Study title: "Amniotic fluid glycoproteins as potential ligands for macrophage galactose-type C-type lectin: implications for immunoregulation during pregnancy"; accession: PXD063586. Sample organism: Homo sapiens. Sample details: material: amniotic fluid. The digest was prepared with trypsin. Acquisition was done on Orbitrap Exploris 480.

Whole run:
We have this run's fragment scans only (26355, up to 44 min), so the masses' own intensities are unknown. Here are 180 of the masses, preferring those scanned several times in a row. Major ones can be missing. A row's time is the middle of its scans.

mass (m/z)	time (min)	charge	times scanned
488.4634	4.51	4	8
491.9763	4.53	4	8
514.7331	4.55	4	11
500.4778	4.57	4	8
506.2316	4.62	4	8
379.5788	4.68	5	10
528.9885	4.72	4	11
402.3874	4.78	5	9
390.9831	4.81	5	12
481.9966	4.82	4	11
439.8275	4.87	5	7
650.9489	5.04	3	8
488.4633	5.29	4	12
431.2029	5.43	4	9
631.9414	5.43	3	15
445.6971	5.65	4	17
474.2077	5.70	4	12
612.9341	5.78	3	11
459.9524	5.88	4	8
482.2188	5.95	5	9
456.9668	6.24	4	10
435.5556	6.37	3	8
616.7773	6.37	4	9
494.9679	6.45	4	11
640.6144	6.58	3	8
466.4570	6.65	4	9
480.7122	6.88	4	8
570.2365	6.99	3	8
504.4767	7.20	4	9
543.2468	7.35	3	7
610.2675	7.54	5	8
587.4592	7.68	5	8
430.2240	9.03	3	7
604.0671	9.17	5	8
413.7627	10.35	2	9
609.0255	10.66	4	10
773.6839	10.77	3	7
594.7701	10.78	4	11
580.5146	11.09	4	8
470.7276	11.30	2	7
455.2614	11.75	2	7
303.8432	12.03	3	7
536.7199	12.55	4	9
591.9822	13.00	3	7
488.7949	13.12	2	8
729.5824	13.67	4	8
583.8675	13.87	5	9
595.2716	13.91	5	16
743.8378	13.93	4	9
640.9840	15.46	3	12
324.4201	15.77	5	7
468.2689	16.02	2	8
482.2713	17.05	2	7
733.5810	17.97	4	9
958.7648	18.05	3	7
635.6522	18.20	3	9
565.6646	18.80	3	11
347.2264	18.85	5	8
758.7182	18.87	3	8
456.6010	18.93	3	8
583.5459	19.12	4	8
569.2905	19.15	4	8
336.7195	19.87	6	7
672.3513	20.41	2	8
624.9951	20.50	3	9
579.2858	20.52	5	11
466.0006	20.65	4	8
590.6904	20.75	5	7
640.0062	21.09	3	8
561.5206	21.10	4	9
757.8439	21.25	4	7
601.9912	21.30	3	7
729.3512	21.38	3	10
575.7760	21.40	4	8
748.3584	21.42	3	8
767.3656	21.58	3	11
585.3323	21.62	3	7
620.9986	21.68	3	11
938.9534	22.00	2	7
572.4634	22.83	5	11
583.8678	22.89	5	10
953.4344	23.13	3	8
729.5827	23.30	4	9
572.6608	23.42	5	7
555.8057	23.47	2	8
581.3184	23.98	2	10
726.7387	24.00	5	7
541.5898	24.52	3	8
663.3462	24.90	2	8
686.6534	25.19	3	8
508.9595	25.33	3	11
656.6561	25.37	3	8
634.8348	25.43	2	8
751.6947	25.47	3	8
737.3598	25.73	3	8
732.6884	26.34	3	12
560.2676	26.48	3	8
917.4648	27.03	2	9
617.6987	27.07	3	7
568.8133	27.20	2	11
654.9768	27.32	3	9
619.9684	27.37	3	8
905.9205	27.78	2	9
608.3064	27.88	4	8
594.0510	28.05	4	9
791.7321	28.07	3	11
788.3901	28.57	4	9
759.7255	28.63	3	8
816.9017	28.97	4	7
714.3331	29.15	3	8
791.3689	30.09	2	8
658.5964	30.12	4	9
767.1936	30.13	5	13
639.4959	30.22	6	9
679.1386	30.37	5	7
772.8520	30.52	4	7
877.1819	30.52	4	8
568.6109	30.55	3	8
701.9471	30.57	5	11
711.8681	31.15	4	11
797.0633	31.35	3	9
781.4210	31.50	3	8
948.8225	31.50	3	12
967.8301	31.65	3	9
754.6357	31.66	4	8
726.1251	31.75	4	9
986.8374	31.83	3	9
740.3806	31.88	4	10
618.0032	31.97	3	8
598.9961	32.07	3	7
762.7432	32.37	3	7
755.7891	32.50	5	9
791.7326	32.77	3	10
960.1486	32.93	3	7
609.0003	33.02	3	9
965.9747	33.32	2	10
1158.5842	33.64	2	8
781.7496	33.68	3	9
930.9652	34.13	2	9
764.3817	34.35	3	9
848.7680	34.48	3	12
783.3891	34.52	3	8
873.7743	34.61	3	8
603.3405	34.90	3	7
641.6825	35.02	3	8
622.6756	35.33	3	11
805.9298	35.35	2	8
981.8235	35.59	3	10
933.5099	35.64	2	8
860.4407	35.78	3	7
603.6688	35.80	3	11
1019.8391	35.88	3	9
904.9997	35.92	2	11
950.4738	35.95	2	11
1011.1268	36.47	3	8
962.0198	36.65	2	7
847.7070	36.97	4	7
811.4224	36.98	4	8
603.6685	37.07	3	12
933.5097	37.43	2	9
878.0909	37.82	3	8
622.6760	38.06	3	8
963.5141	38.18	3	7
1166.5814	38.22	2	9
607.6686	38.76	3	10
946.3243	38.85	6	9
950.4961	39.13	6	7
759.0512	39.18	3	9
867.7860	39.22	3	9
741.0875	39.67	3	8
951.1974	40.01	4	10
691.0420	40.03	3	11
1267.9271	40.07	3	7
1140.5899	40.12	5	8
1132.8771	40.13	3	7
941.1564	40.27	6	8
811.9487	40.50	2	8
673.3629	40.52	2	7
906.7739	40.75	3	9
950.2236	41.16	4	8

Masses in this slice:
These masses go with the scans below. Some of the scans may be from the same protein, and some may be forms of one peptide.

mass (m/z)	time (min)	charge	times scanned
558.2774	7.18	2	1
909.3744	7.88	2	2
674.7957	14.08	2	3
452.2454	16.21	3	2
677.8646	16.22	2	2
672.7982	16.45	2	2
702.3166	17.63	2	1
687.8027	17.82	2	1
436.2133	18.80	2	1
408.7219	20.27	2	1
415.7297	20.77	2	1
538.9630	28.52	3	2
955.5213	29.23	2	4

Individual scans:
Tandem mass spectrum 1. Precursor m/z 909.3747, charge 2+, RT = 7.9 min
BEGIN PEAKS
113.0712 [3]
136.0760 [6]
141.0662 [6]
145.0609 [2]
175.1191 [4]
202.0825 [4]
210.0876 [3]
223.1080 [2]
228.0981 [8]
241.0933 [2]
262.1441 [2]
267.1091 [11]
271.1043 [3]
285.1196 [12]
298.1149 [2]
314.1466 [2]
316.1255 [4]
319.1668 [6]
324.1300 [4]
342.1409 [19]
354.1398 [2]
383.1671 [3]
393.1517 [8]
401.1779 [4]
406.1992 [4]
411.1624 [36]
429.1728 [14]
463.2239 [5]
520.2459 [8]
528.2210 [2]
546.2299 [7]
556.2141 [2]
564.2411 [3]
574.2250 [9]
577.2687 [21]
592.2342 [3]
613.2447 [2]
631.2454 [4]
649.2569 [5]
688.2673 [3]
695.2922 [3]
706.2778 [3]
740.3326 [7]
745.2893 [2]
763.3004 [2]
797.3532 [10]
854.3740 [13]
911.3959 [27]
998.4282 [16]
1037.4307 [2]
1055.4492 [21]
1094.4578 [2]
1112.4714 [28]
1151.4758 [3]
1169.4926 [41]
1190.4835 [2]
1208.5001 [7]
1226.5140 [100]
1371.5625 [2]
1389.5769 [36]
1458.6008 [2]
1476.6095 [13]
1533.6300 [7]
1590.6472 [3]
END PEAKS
Annotation: 1226.5140 (y16) | 1169.4926 (y15) | 1389.5769 (y17) | 411.1624 (b6-18) | 1112.4714 (y14) | 911.3959 (y11) | 1055.4492 (y13) | 577.2687 (y7) | 342.1409 (b5) | 998.4282 (y12) | 429.1728 (b6) | 854.3740 (y10) | 1476.6095 (y18) | 285.1196 (b4) | 267.1091 (b4-18) | 797.3532 (y9) | 574.2250 (b7-18) | 520.2459 (y6) | 228.0981 (b3) | 740.3326 (y8) | 1208.5001 (y16-18) | 1533.6300 (y19) | 141.0662 (b2) | 136.0760 (Imm-Y) | 463.2239 (y5) | 649.2569 (b8) | 175.1191 (y1) | 631.2454 (b8-18) | 324.1300 (b5-18) | 401.1779 (a6) | 202.0825 (int. GSG) | 210.0876 (b3-18) | 592.2342 (b7) | 1590.6472 (y20) | 564.2411 (a7) | 1151.4758 (y15-18) | 695.2922 (y17(2+)) | 706.2778 (b9) | 688.2673 (b9-18) | 113.0712 (a2) | 1371.5625 (y17-18) | 1458.6008 (y18-18) | 145.0609 (int. GS) | 1094.4578 (y14-18) | 314.1466 (a5) | 763.3004 (b10) | 1037.4307 (y13-18) | 745.2893 (b10-18)
Sequences that fit:
- (+26)-GGSGGSYGGGGSGGGYGGGSGSR | 70%
- something else | 30%
From: Keratin, type I cytoskeletal 9 (KRT9, P35527) (or a close relative), a common contaminant, if the peptide is right

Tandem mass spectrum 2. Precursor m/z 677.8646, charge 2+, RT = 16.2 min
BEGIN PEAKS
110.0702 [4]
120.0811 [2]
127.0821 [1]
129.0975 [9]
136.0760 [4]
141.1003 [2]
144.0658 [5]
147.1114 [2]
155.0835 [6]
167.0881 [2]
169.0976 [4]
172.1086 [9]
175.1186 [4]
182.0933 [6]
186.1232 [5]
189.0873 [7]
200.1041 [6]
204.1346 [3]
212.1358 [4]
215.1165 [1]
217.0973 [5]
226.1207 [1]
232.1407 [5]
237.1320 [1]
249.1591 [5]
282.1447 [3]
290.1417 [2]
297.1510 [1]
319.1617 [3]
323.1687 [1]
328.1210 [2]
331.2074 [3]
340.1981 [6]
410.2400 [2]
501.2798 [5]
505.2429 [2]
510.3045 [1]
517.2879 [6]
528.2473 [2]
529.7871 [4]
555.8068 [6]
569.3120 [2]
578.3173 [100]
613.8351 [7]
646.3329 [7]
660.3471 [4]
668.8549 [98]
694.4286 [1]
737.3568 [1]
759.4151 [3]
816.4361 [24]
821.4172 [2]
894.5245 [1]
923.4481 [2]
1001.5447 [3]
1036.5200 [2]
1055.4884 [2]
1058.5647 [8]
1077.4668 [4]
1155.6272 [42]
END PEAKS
Annotation: 578.3173 (y10(2+)) | 668.8549 (prec-18(2+)) | 1155.6272 (y10) | 816.4361 (y7) | 172.1086 (a2) | 1058.5647 (y9) | 646.3329 (y5) | 613.8351 (y11(2+)) | 200.1041 (b2) | 340.1981 (int. PGK(cam)) | 517.2879 (y4) | 182.0933 (b2-18) | 232.1407 (y2) | 501.2798 (y8(2+)) | 175.1186 (y1) | 529.7871 (y9(2+)) | 169.0976 (int. AP) | 759.4151 (y6) | 1001.5447 (y8) | 331.2074 (y3) | 569.3120 (y10-18(2+)) | 821.4172 (b8-17) | 226.1207 (int. APG) | 215.1165 (y2-17) | 510.3045 (int. PGK(cam)GL)
Sequences that fit:
- QAPGK(cam)GLEWVGR | 90%
From: Immunoglobulin heavy variable 3-72 (IGHV3-72, A0A0B4J1Y9) (or a close relative)

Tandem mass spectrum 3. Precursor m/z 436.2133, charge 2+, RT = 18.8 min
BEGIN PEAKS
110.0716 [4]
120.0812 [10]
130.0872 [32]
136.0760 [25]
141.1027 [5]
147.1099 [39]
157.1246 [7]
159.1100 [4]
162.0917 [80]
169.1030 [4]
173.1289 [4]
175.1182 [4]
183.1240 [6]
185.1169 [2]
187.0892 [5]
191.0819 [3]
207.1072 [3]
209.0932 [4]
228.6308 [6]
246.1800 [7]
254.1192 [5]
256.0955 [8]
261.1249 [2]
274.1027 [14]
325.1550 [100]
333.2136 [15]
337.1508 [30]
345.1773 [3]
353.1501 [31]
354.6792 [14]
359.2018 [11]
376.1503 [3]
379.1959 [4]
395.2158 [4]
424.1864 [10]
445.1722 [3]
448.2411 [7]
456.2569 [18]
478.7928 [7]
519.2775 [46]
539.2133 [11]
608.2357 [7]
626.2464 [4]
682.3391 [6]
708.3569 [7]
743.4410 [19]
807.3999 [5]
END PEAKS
Annotation: 325.1550 (a2) | 162.0917 (a1) | 519.2775 (y5) | 130.0872 (y1-17) | 353.1501 (b2) | 136.0760 (Imm-Y) | 333.2136 (y3) | 274.1027 (int. ADS) | 539.2133 (b4) | 424.1864 (b3) | 448.2411 (y4) | 246.1800 (y2) | 608.2357 (b5-18) | 682.3391 (y6) | 626.2464 (b5)
Sequences that fit:
- (+26)-YYADSVK | 80%
- something else | 20%
From: Immunoglobulin alpha-2 heavy chain (P0DOX2) (or a close relative), if the peptide is right

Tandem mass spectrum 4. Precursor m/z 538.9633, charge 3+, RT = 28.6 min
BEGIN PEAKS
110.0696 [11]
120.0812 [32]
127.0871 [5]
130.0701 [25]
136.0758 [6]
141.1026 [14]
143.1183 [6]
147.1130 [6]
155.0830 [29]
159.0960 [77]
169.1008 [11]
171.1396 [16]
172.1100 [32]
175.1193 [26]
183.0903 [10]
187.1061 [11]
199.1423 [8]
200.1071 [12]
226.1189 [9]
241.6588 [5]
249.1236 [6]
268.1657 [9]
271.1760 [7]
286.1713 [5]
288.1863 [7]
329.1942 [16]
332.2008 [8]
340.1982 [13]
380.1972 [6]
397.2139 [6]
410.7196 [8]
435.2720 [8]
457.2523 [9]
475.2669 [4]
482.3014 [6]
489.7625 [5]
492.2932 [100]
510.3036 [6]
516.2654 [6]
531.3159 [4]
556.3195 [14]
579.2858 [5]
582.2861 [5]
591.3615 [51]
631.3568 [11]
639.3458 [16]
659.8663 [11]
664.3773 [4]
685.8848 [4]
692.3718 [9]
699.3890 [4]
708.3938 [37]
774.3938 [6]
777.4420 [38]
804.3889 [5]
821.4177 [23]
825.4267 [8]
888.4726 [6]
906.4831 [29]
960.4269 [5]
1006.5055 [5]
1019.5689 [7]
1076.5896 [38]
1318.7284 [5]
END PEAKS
Annotation: 492.2932 (y4) | 591.3615 (y5) | 777.4420 (y6) | 1076.5896 (y9) | 708.3938 (y12(2+)) | 172.1100 (a2) | 120.0812 (Imm-F) | 906.4831 (y7) | 155.0830 (int. PG) | 175.1193 (y1) | 821.4177 (b8-17) | 639.3458 (int. PGK(cam)GLE) | 340.1982 (int. PGK(cam)) | 631.3568 (y10(2+)) | 659.8663 (y11(2+)) | 226.1189 (int. APG) | 692.3718 (b7-17) | 435.2720 (y3) | 410.7196 (b8-18(2+)) | 271.1760 (y2-17) | 1019.5689 (y8) | 888.4726 (y7-18) | 510.3036 (int. PGK(cam)GL) | 127.0871 (int. PG-28) | 1318.7284 (y11) | 579.2858 (b6-17) | 1006.5055 (b9-18) | 699.3890 (y12-18(2+)) | 475.2669 (y4-17)
Sequences that fit:
- QAPGK(cam)GLEWVGFIR | 90%
From: Immunoglobulin heavy variable 3-49 (IGHV3-49, A0A0A0MS15)

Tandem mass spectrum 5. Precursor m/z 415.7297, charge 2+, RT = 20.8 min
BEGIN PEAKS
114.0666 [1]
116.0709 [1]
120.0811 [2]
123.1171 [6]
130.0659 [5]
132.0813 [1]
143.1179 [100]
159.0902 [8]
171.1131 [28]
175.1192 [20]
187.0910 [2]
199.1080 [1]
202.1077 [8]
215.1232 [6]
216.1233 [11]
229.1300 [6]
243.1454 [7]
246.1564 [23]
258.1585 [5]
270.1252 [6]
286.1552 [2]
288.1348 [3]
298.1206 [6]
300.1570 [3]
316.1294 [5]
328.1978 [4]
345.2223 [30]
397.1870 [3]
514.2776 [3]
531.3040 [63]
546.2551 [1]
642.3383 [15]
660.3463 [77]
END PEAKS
Annotation: 143.1179 (a2) | 660.3463 (y5) | 531.3040 (y4) | 345.2223 (y3) | 171.1131 (b2) | 246.1564 (y2) | 642.3383 (y5-18) | 159.0902 (Imm-W) | 298.1206 (int. EW-18) | 229.1300 (y2-17) | 316.1294 (int. EW) | 258.1585 (int. WV-28) | 328.1978 (y3-17) | 288.1348 (int. EW-28) | 300.1570 (b3) | 514.2776 (y4-17) | 286.1552 (int. WV)
Sequences that fit:
- GLEWVGR(me) | 55%
- GLEWIGR | 15%
- something else | 30%
Another sequence also explains some of the peaks.
From: Immunoglobulin heavy variable 3-72 (IGHV3-72, A0A0B4J1Y9) (or a close relative), if the peptide is right

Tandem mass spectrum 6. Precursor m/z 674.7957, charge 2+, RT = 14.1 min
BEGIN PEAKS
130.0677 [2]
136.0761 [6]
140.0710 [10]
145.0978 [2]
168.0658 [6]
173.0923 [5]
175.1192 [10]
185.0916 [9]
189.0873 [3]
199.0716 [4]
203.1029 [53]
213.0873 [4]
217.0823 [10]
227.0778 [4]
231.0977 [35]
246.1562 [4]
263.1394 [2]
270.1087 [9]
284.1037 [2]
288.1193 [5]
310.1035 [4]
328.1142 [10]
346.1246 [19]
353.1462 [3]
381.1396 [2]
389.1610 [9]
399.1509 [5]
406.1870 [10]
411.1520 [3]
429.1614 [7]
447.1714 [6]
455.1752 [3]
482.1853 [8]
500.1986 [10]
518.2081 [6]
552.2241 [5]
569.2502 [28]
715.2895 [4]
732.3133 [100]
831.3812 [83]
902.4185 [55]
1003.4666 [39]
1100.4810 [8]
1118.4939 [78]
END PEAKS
Annotation: 732.3133 (y5) | 831.3812 (y6) | 1118.4939 (y9) | 902.4185 (y7) | 203.1029 (a2) | 1003.4666 (y8) | 231.0977 (b2) | 569.2502 (y4) | 346.1246 (b3) | 406.1870 (y3) | 217.0823 (int. DT) | 328.1142 (b3-18) | 175.1192 (y1) | 500.1986 (b5-18) | 270.1087 (int. DTA-18) | 389.1610 (y3-17) | 1100.4810 (y9-18) | 429.1614 (b4-18) | 518.2081 (b5) | 136.0761 (Imm-Y) | 447.1714 (b4) | 288.1193 (int. DTA) | 173.0923 (int. TA) | 552.2241 (y4-17) | 199.0716 (int. DT-18) | 246.1562 (y2) | 213.0873 (b2-18) | 715.2895 (y5-17) | 189.0873 (int. DT-28) | 145.0978 (int. TA-28) | 263.1394 (int. VY)
Sequences that fit:
- TEDTAVYYC(cam)AR | 99%
From: Immunoglobulin heavy variable 3-72 (IGHV3-72, A0A0B4J1Y9)

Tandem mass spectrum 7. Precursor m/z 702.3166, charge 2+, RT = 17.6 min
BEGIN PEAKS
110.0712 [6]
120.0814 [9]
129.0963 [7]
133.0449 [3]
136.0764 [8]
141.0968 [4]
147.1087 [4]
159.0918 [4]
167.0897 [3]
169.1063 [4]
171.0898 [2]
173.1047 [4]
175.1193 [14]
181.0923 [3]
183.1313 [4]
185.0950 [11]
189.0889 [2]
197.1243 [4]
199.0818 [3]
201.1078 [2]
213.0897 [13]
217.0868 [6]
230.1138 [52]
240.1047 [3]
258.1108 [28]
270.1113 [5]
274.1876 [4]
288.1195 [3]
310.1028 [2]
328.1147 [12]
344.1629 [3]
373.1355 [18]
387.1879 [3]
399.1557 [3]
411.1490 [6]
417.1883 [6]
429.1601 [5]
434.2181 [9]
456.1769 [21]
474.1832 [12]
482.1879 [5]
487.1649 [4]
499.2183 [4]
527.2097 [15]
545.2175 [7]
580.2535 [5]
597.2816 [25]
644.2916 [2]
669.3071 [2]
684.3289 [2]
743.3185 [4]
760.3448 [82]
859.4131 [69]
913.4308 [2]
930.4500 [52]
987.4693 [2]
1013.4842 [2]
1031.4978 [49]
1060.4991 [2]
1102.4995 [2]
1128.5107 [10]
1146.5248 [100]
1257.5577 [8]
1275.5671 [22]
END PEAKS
Annotation: 1146.5248 (y9) | 760.3448 (y5) | 859.4131 (y6) | 930.4500 (y7) | 230.1138 (a2) | 1031.4978 (y8) | 258.1108 (b2) | 597.2816 (y4) | 1275.5671 (y10) | 456.1769 (b4-18) | 373.1355 (b3) | 527.2097 (b5-18) | 175.1193 (y1) | 474.1832 (b4) | 1128.5107 (y9-18) | 434.2181 (y3) | 1257.5577 (y10-18) | 136.0764 (Imm-Y) | 545.2175 (b5) | 417.1883 (y3-17) | 580.2535 (y4-17) | 274.1876 (y2) | 743.3185 (y5-17) | 487.1649 (int. YYC(cam)) | 288.1195 (int. DTA) | 387.1879 (int. DTAV) | 644.2916 (b6) | 913.4308 (y7-17) | 1013.4842 (y8-18)
Sequences that fit:
- (cam)-AEDTAVYYC(cam)VR | 90%
From: Probable non-functional immunoglobulin heavy variable 3-35 (IGHV3-35, A0A0C4DH35)

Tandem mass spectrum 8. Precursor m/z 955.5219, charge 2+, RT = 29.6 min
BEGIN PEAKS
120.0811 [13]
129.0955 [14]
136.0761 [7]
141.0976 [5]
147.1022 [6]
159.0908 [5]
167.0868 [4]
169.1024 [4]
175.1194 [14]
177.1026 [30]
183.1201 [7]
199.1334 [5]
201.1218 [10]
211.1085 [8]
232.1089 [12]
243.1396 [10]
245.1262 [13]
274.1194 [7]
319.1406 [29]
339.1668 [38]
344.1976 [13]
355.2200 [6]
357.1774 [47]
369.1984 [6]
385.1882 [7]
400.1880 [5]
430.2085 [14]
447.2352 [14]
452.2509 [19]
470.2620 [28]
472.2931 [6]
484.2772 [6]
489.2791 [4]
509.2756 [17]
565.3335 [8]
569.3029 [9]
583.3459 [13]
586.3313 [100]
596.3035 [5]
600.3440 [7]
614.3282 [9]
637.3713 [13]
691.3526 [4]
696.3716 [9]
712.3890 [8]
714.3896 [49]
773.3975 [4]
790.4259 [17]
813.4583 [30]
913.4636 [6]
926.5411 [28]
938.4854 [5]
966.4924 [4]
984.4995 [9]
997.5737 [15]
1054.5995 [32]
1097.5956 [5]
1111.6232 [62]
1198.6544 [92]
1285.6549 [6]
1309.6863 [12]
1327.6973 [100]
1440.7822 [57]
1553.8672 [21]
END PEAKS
Annotation: 586.3313 (y6) | 1111.6232 (y12) | 1440.7822 (y15) | 714.3896 (y7) | 357.1774 (b3) | 339.1668 (b3-18) | 1054.5995 (y11) | 470.2620 (b4) | 1553.8672 (y16) | 452.2509 (b4-18) | 997.5737 (y10) | 175.1194 (y1) | 201.1218 (a2) | 569.3029 (y6-17) | 211.1085 (b2-18) | 913.4636 (b9) | 489.2791 (y5)
Sequences that fit:
- EVQLVETGGGLIQPGGSLR | 99%
From: Immunoglobulin alpha-2 heavy chain (P0DOX2) (or a close relative)

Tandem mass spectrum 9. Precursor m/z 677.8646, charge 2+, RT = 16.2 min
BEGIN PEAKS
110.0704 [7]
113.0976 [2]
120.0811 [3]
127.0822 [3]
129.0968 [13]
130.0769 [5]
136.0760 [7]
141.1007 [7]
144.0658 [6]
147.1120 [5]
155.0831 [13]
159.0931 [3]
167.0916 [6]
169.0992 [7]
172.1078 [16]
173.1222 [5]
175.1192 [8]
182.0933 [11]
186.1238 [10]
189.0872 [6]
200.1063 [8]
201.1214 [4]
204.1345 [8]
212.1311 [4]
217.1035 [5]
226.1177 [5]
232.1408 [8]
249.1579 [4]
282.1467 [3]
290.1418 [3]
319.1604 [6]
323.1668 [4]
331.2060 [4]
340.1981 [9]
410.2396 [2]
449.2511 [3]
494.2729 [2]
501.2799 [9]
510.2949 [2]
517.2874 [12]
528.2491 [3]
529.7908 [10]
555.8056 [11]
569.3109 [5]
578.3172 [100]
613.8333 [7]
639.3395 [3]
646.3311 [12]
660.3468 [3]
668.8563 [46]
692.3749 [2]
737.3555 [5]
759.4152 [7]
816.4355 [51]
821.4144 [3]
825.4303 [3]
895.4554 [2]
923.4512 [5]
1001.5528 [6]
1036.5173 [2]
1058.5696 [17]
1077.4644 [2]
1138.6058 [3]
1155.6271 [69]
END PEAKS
The same precursor as scan 2 and at about the same time. Shared peaks include scan 2's y7, y8, y8(2+), y9, y9(2+), y10, y10(2+) and y11(2+).
Annotation: 578.3172 (y10(2+)) | 1155.6271 (y10) | 816.4355 (y7) | 668.8563 (prec-18(2+)) | 1058.5696 (y9) | 172.1078 (a2) | 155.0831 (int. PG) | 517.2874 (y4) | 646.3311 (y5) | 182.0933 (b2-18) | 529.7908 (y9(2+)) | 501.2799 (y8(2+)) | 340.1981 (int. PGK(cam)) | 232.1408 (y2) | 175.1192 (y1) | 141.1007 (int. AP-28) | 169.0992 (int. AP) | 759.4152 (y6) | 613.8333 (y11(2+)) | 1001.5528 (y8) | 226.1177 (int. APG) | 569.3109 (y10-18(2+)) | 331.2060 (y3) | 159.0931 (Imm-W) | 821.4144 (b8-17) | 1138.6058 (y10-17) | 692.3749 (b7-17)
Sequences that fit:
- QAPGK(cam)GLEWVGR | 90%
From: Immunoglobulin heavy variable 3-72 (IGHV3-72, A0A0B4J1Y9) (or a close relative)

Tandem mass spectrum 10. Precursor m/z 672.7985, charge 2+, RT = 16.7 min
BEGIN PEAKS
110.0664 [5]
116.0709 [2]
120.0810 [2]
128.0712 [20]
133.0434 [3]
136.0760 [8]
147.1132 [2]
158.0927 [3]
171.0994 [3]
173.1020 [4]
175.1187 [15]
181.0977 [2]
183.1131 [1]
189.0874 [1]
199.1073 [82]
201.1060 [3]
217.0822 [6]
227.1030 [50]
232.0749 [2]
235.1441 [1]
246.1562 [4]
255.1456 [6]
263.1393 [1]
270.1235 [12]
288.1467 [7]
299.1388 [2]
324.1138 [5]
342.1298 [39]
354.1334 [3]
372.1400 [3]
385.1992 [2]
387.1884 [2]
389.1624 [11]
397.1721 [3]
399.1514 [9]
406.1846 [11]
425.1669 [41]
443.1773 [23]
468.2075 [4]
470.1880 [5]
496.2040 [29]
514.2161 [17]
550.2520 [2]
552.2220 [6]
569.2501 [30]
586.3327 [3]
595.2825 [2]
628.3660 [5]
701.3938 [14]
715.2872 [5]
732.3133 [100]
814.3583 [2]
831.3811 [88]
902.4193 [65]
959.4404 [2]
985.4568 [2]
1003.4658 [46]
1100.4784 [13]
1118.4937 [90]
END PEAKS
Annotation: 732.3133 (y5) | 1118.4937 (y9) | 831.3811 (y6) | 199.1073 (a2) | 902.4193 (y7) | 227.1030 (b2) | 1003.4658 (y8) | 425.1669 (b4-18) | 342.1298 (b3) | 569.2501 (y4) | 496.2040 (b5-18) | 443.1773 (b4) | 514.2161 (b5) | 175.1187 (y1) | 1100.4784 (y9-18) | 406.1846 (y3) | 389.1624 (y3-17) | 136.0760 (Imm-Y) | 552.2220 (y4-17) | 217.0822 (int. DT) | 715.2872 (y5-17) | 246.1562 (y2) | 158.0927 (y1-17) | 133.0434 (Imm-C(cam)) | 985.4568 (y8-18) | 387.1884 (int. DTAV) | 814.3583 (y6-17) | 232.0749 (int. C(cam)A) | 263.1393 (int. VY) | 189.0874 (int. DT-28) | 235.1441 (int. VY-28)
Sequences that fit:
- PEDTAVYYC(cam)AR | 80%
- (+26)-AEDTAVYYC(cam)AR | 10%
Another sequence also explains some of the peaks.

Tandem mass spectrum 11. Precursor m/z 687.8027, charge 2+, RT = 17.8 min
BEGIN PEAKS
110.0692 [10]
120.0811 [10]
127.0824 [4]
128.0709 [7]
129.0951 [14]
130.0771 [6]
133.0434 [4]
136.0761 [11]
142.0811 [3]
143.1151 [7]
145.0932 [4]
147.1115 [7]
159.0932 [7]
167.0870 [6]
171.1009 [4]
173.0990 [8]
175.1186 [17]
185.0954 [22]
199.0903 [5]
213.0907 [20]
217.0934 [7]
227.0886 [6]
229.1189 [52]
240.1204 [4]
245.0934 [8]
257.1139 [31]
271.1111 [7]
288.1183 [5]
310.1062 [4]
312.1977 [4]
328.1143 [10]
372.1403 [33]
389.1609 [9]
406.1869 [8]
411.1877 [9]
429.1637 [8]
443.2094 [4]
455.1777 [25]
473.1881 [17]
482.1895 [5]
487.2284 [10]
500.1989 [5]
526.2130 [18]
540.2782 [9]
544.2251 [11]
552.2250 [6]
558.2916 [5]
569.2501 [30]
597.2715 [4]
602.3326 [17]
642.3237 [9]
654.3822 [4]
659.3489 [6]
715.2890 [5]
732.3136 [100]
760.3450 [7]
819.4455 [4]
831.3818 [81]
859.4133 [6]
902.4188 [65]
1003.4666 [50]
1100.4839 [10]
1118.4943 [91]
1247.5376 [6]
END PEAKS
Compared with scan 6, the neutral mass is about 26.01 Da heavier. Recurring here: scan 6's y1, y3, y4, y5, y6, y7, y8 and y9. Moved by the same mass: scan 6's b2 to 257.1139, b3 to 372.1403, b4 to 473.1881, b5 to 544.2251.
Annotation: 732.3136 (y5) | 1118.4943 (y9) | 831.3818 (y6) | 902.4188 (y7) | 229.1189 (a2) | 1003.4666 (y8) | 372.1403 (b3) | 257.1139 (b2) | 569.2501 (y4) | 455.1777 (b4-18) | 526.2130 (b5-18) | 175.1186 (y1) | 473.1881 (b4) | 136.0761 (Imm-Y) | 544.2251 (b5) | 1100.4839 (y9-18) | 389.1609 (y3-17) | 406.1869 (y3) | 128.0709 (b1) | 1247.5376 (y10) | 552.2250 (y4-17) | 288.1183 (int. DTA) | 715.2890 (y5-17) | 133.0434 (Imm-C(cam))
Sequences that fit:
- (+26)-TEDTAVYYC(cam)AR | 85%
- something else | 15%
From: Immunoglobulin heavy variable 3-72 (IGHV3-72, A0A0B4J1Y9)

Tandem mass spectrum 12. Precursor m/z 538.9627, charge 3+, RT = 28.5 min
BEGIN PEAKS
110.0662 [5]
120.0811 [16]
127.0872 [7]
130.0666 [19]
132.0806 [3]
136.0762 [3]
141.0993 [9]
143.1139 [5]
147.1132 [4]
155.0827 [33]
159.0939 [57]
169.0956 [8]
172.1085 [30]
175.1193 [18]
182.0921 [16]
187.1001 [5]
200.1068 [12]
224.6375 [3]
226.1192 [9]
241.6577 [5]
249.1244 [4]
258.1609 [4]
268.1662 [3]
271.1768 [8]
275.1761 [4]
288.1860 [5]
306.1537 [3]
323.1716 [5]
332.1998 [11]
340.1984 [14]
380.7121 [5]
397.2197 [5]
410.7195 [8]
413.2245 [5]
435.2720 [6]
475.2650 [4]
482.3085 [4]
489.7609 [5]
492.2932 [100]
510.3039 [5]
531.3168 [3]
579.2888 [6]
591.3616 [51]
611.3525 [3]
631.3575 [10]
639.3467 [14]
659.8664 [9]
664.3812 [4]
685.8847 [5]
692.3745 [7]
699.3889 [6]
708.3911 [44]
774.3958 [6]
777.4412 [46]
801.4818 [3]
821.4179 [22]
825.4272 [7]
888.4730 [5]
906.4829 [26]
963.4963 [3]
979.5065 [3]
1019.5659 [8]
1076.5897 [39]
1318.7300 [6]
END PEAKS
Same precursor as scan 4 and at about the same time. Recurring here: that scan's y6, y7, y8, y9, y10(2+), y11, y11(2+) and y12(2+).
Annotation: 492.2932 (y4) | 159.0939 (Imm-W) | 591.3616 (y5) | 777.4412 (y6) | 708.3911 (y12(2+)) | 1076.5897 (y9) | 155.0827 (int. PG) | 172.1085 (a2) | 906.4829 (y7) | 821.4179 (b8-17) | 175.1193 (y1) | 120.0811 (Imm-F) | 182.0921 (b2-18) | 340.1984 (int. PGK(cam)) | 639.3467 (int. PGK(cam)GLE) | 631.3575 (y10(2+)) | 226.1192 (int. APG) | 659.8664 (y11(2+)) | 169.0956 (int. AP) | 271.1768 (y2-17) | 410.7195 (b8-18(2+)) | 1019.5659 (y8) | 127.0872 (int. PG-28) | 692.3745 (b7-17) | 579.2888 (b6-17) | 435.2720 (y3) | 1318.7300 (y11) | 699.3889 (y12-18(2+)) | 888.4730 (y7-18) | 397.2197 (int. PGK(cam)G) | 510.3039 (int. PGK(cam)GL) | 380.7121 (y6-17(2+)) | 475.2650 (y4-17)
Sequences that fit:
- QAPGK(cam)GLEWVGFIR | 90%
From: Immunoglobulin heavy variable 3-49 (IGHV3-49, A0A0A0MS15)

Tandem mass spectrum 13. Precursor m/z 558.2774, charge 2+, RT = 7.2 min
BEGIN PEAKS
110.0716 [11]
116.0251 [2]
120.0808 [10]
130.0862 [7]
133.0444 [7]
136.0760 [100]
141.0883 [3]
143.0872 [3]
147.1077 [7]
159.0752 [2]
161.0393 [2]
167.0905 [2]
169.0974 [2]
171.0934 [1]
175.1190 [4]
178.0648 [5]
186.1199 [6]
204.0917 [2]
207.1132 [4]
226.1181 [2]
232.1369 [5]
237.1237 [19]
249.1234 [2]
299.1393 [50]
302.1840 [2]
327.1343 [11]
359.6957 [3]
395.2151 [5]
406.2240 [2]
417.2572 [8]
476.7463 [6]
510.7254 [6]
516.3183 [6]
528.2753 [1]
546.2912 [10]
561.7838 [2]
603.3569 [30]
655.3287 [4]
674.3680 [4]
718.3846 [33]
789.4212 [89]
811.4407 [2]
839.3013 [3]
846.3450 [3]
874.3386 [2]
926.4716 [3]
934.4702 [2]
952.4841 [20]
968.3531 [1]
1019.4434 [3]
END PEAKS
Annotation: 136.0760 (Imm-Y) | 789.4212 (y7) | 299.1393 (a2) | 718.3846 (y6) | 603.3569 (y5) | 952.4841 (y8) | 327.1343 (b2) | 417.2572 (y3) | 476.7463 (y8(2+)) | 395.2151 (y7(2+)) | 175.1190 (y1) | 359.6957 (y6(2+)) | 302.1840 (y5(2+)) | 934.4702 (y8-18)
Sequences that fit:
- YYADSVK(cam)GR | 75%
- something else | 25%
From: Immunoglobulin alpha-2 heavy chain (P0DOX2) (or a close relative), if the peptide is right

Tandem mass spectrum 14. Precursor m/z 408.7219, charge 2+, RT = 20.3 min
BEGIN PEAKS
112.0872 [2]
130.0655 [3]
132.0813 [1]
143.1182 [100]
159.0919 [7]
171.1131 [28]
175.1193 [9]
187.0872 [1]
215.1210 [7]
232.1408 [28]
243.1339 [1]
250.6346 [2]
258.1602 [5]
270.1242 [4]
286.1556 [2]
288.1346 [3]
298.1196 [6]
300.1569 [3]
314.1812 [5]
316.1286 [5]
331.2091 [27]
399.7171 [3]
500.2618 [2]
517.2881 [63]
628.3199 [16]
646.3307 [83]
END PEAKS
Relative to scan 2, the neutral mass is about 538.29 Da lighter. Recurring here: scan 2's y1, y2, y3, y4 and y5.
Annotation: 143.1182 (a2) | 646.3307 (y5) | 517.2881 (y4) | 232.1408 (y2) | 171.1131 (b2) | 331.2091 (y3) | 628.3199 (y5-18) | 175.1193 (y1) | 159.0919 (Imm-W) | 298.1196 (int. EW-18) | 314.1812 (y3-17) | 316.1286 (int. EW) | 258.1602 (int. WV-28) | 288.1346 (int. EW-28) | 300.1569 (b3) | 399.7171 (prec-18(2+)) | 500.2618 (y4-17) | 250.6346 (y4-17(2+)) | 286.1556 (int. WV) | 112.0872 (Imm-R-17) | 243.1339 (int. LE)
Sequences that fit:
- GLEWVGR | 99%
From: Immunoglobulin heavy variable 3-72 (IGHV3-72, A0A0B4J1Y9) (or a close relative)

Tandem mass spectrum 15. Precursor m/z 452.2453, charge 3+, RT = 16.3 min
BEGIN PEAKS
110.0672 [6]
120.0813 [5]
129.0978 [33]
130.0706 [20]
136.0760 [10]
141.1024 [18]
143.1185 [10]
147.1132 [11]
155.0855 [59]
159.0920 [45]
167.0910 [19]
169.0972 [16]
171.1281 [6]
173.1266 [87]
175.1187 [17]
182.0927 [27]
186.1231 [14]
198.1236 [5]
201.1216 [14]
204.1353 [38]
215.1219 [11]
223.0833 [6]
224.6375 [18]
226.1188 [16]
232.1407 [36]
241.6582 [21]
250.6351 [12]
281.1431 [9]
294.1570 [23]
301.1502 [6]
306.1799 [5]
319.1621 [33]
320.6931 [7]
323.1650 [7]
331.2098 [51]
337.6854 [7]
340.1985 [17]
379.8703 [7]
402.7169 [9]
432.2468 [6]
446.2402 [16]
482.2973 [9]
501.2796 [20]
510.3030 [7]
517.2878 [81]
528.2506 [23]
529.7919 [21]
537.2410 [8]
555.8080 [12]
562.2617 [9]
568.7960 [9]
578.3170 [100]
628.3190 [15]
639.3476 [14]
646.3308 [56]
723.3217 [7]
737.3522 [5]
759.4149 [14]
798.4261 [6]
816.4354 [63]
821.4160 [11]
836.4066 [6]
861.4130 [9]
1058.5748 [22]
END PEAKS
Same neutral mass as scan 2, in a different charge state and at about the same time. Shared peaks include that scan's y4, y5, y6, y7, y8(2+), y9, y9(2+) and y10(2+).
Annotation: 578.3170 (y10(2+)) | 517.2878 (y4) | 816.4354 (y7) | 646.3308 (y5) | 331.2098 (y3) | 159.0920 (Imm-W) | 232.1407 (y2) | 182.0927 (b2-18) | 1058.5748 (y9) | 529.7919 (y9(2+)) | 501.2796 (y8(2+)) | 141.1024 (int. AP-28) | 340.1985 (int. PGK(cam)) | 175.1187 (y1) | 169.0972 (int. AP) | 226.1188 (int. APG) | 446.2402 (prec-18(3+)) | 628.3190 (y5-18) | 759.4149 (y6) | 639.3476 (int. PGK(cam)GLE) | 250.6351 (y4-17(2+)) | 821.4160 (b8-17) | 510.3030 (int. PGK(cam)GL) | 798.4261 (y7-18)
Sequences that fit:
- QAPGK(cam)GLEWVGR | 90%
From: Immunoglobulin heavy variable 3-72 (IGHV3-72, A0A0B4J1Y9) (or a close relative)

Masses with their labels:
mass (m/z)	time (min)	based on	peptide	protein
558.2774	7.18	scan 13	YYADSVK(cam)GR (uncertain)	Immunoglobulin alpha-2 heavy chain (P0DOX2) (or a close relative), if the peptide is right
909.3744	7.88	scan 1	(+26)-GGSGGSYGGGGSGGGYGGGSGSR (uncertain)	KRT9 (or a close relative), a contaminant, if the peptide is right
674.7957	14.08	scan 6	TEDTAVYYC(cam)AR	IGHV3-72
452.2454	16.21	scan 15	QAPGK(cam)GLEWVGR	IGHV3-72 (or a close relative)
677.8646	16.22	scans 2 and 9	QAPGK(cam)GLEWVGR	IGHV3-72 (or a close relative)
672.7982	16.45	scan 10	PEDTAVYYC(cam)AR (uncertain)	-
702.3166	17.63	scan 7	(cam)-AEDTAVYYC(cam)VR	IGHV3-35
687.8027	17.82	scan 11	(+26)-TEDTAVYYC(cam)AR	IGHV3-72
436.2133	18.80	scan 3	(+26)-YYADSVK (uncertain)	Immunoglobulin alpha-2 heavy chain (P0DOX2) (or a close relative), if the peptide is right
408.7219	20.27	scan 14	GLEWVGR	IGHV3-72 (or a close relative)
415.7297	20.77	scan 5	GLEWVGR(me) (uncertain)	IGHV3-72 (or a close relative), if the peptide is right
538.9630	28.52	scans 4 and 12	QAPGK(cam)GLEWVGFIR	IGHV3-49
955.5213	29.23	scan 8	EVQLVETGGGLIQPGGSLR	Immunoglobulin alpha-2 heavy chain (P0DOX2) (or a close relative)

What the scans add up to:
- Scans 2, 6, 9, 11, 14 and 15: 3 peptides of Immunoglobulin heavy variable 3-72 (IGHV3-72, A0A0B4J1Y9). These scans cover residues 58-69 and 109-119 of its 119 residues. 2 of the peptides could also come from a close relative. Scan 5 may belong here too.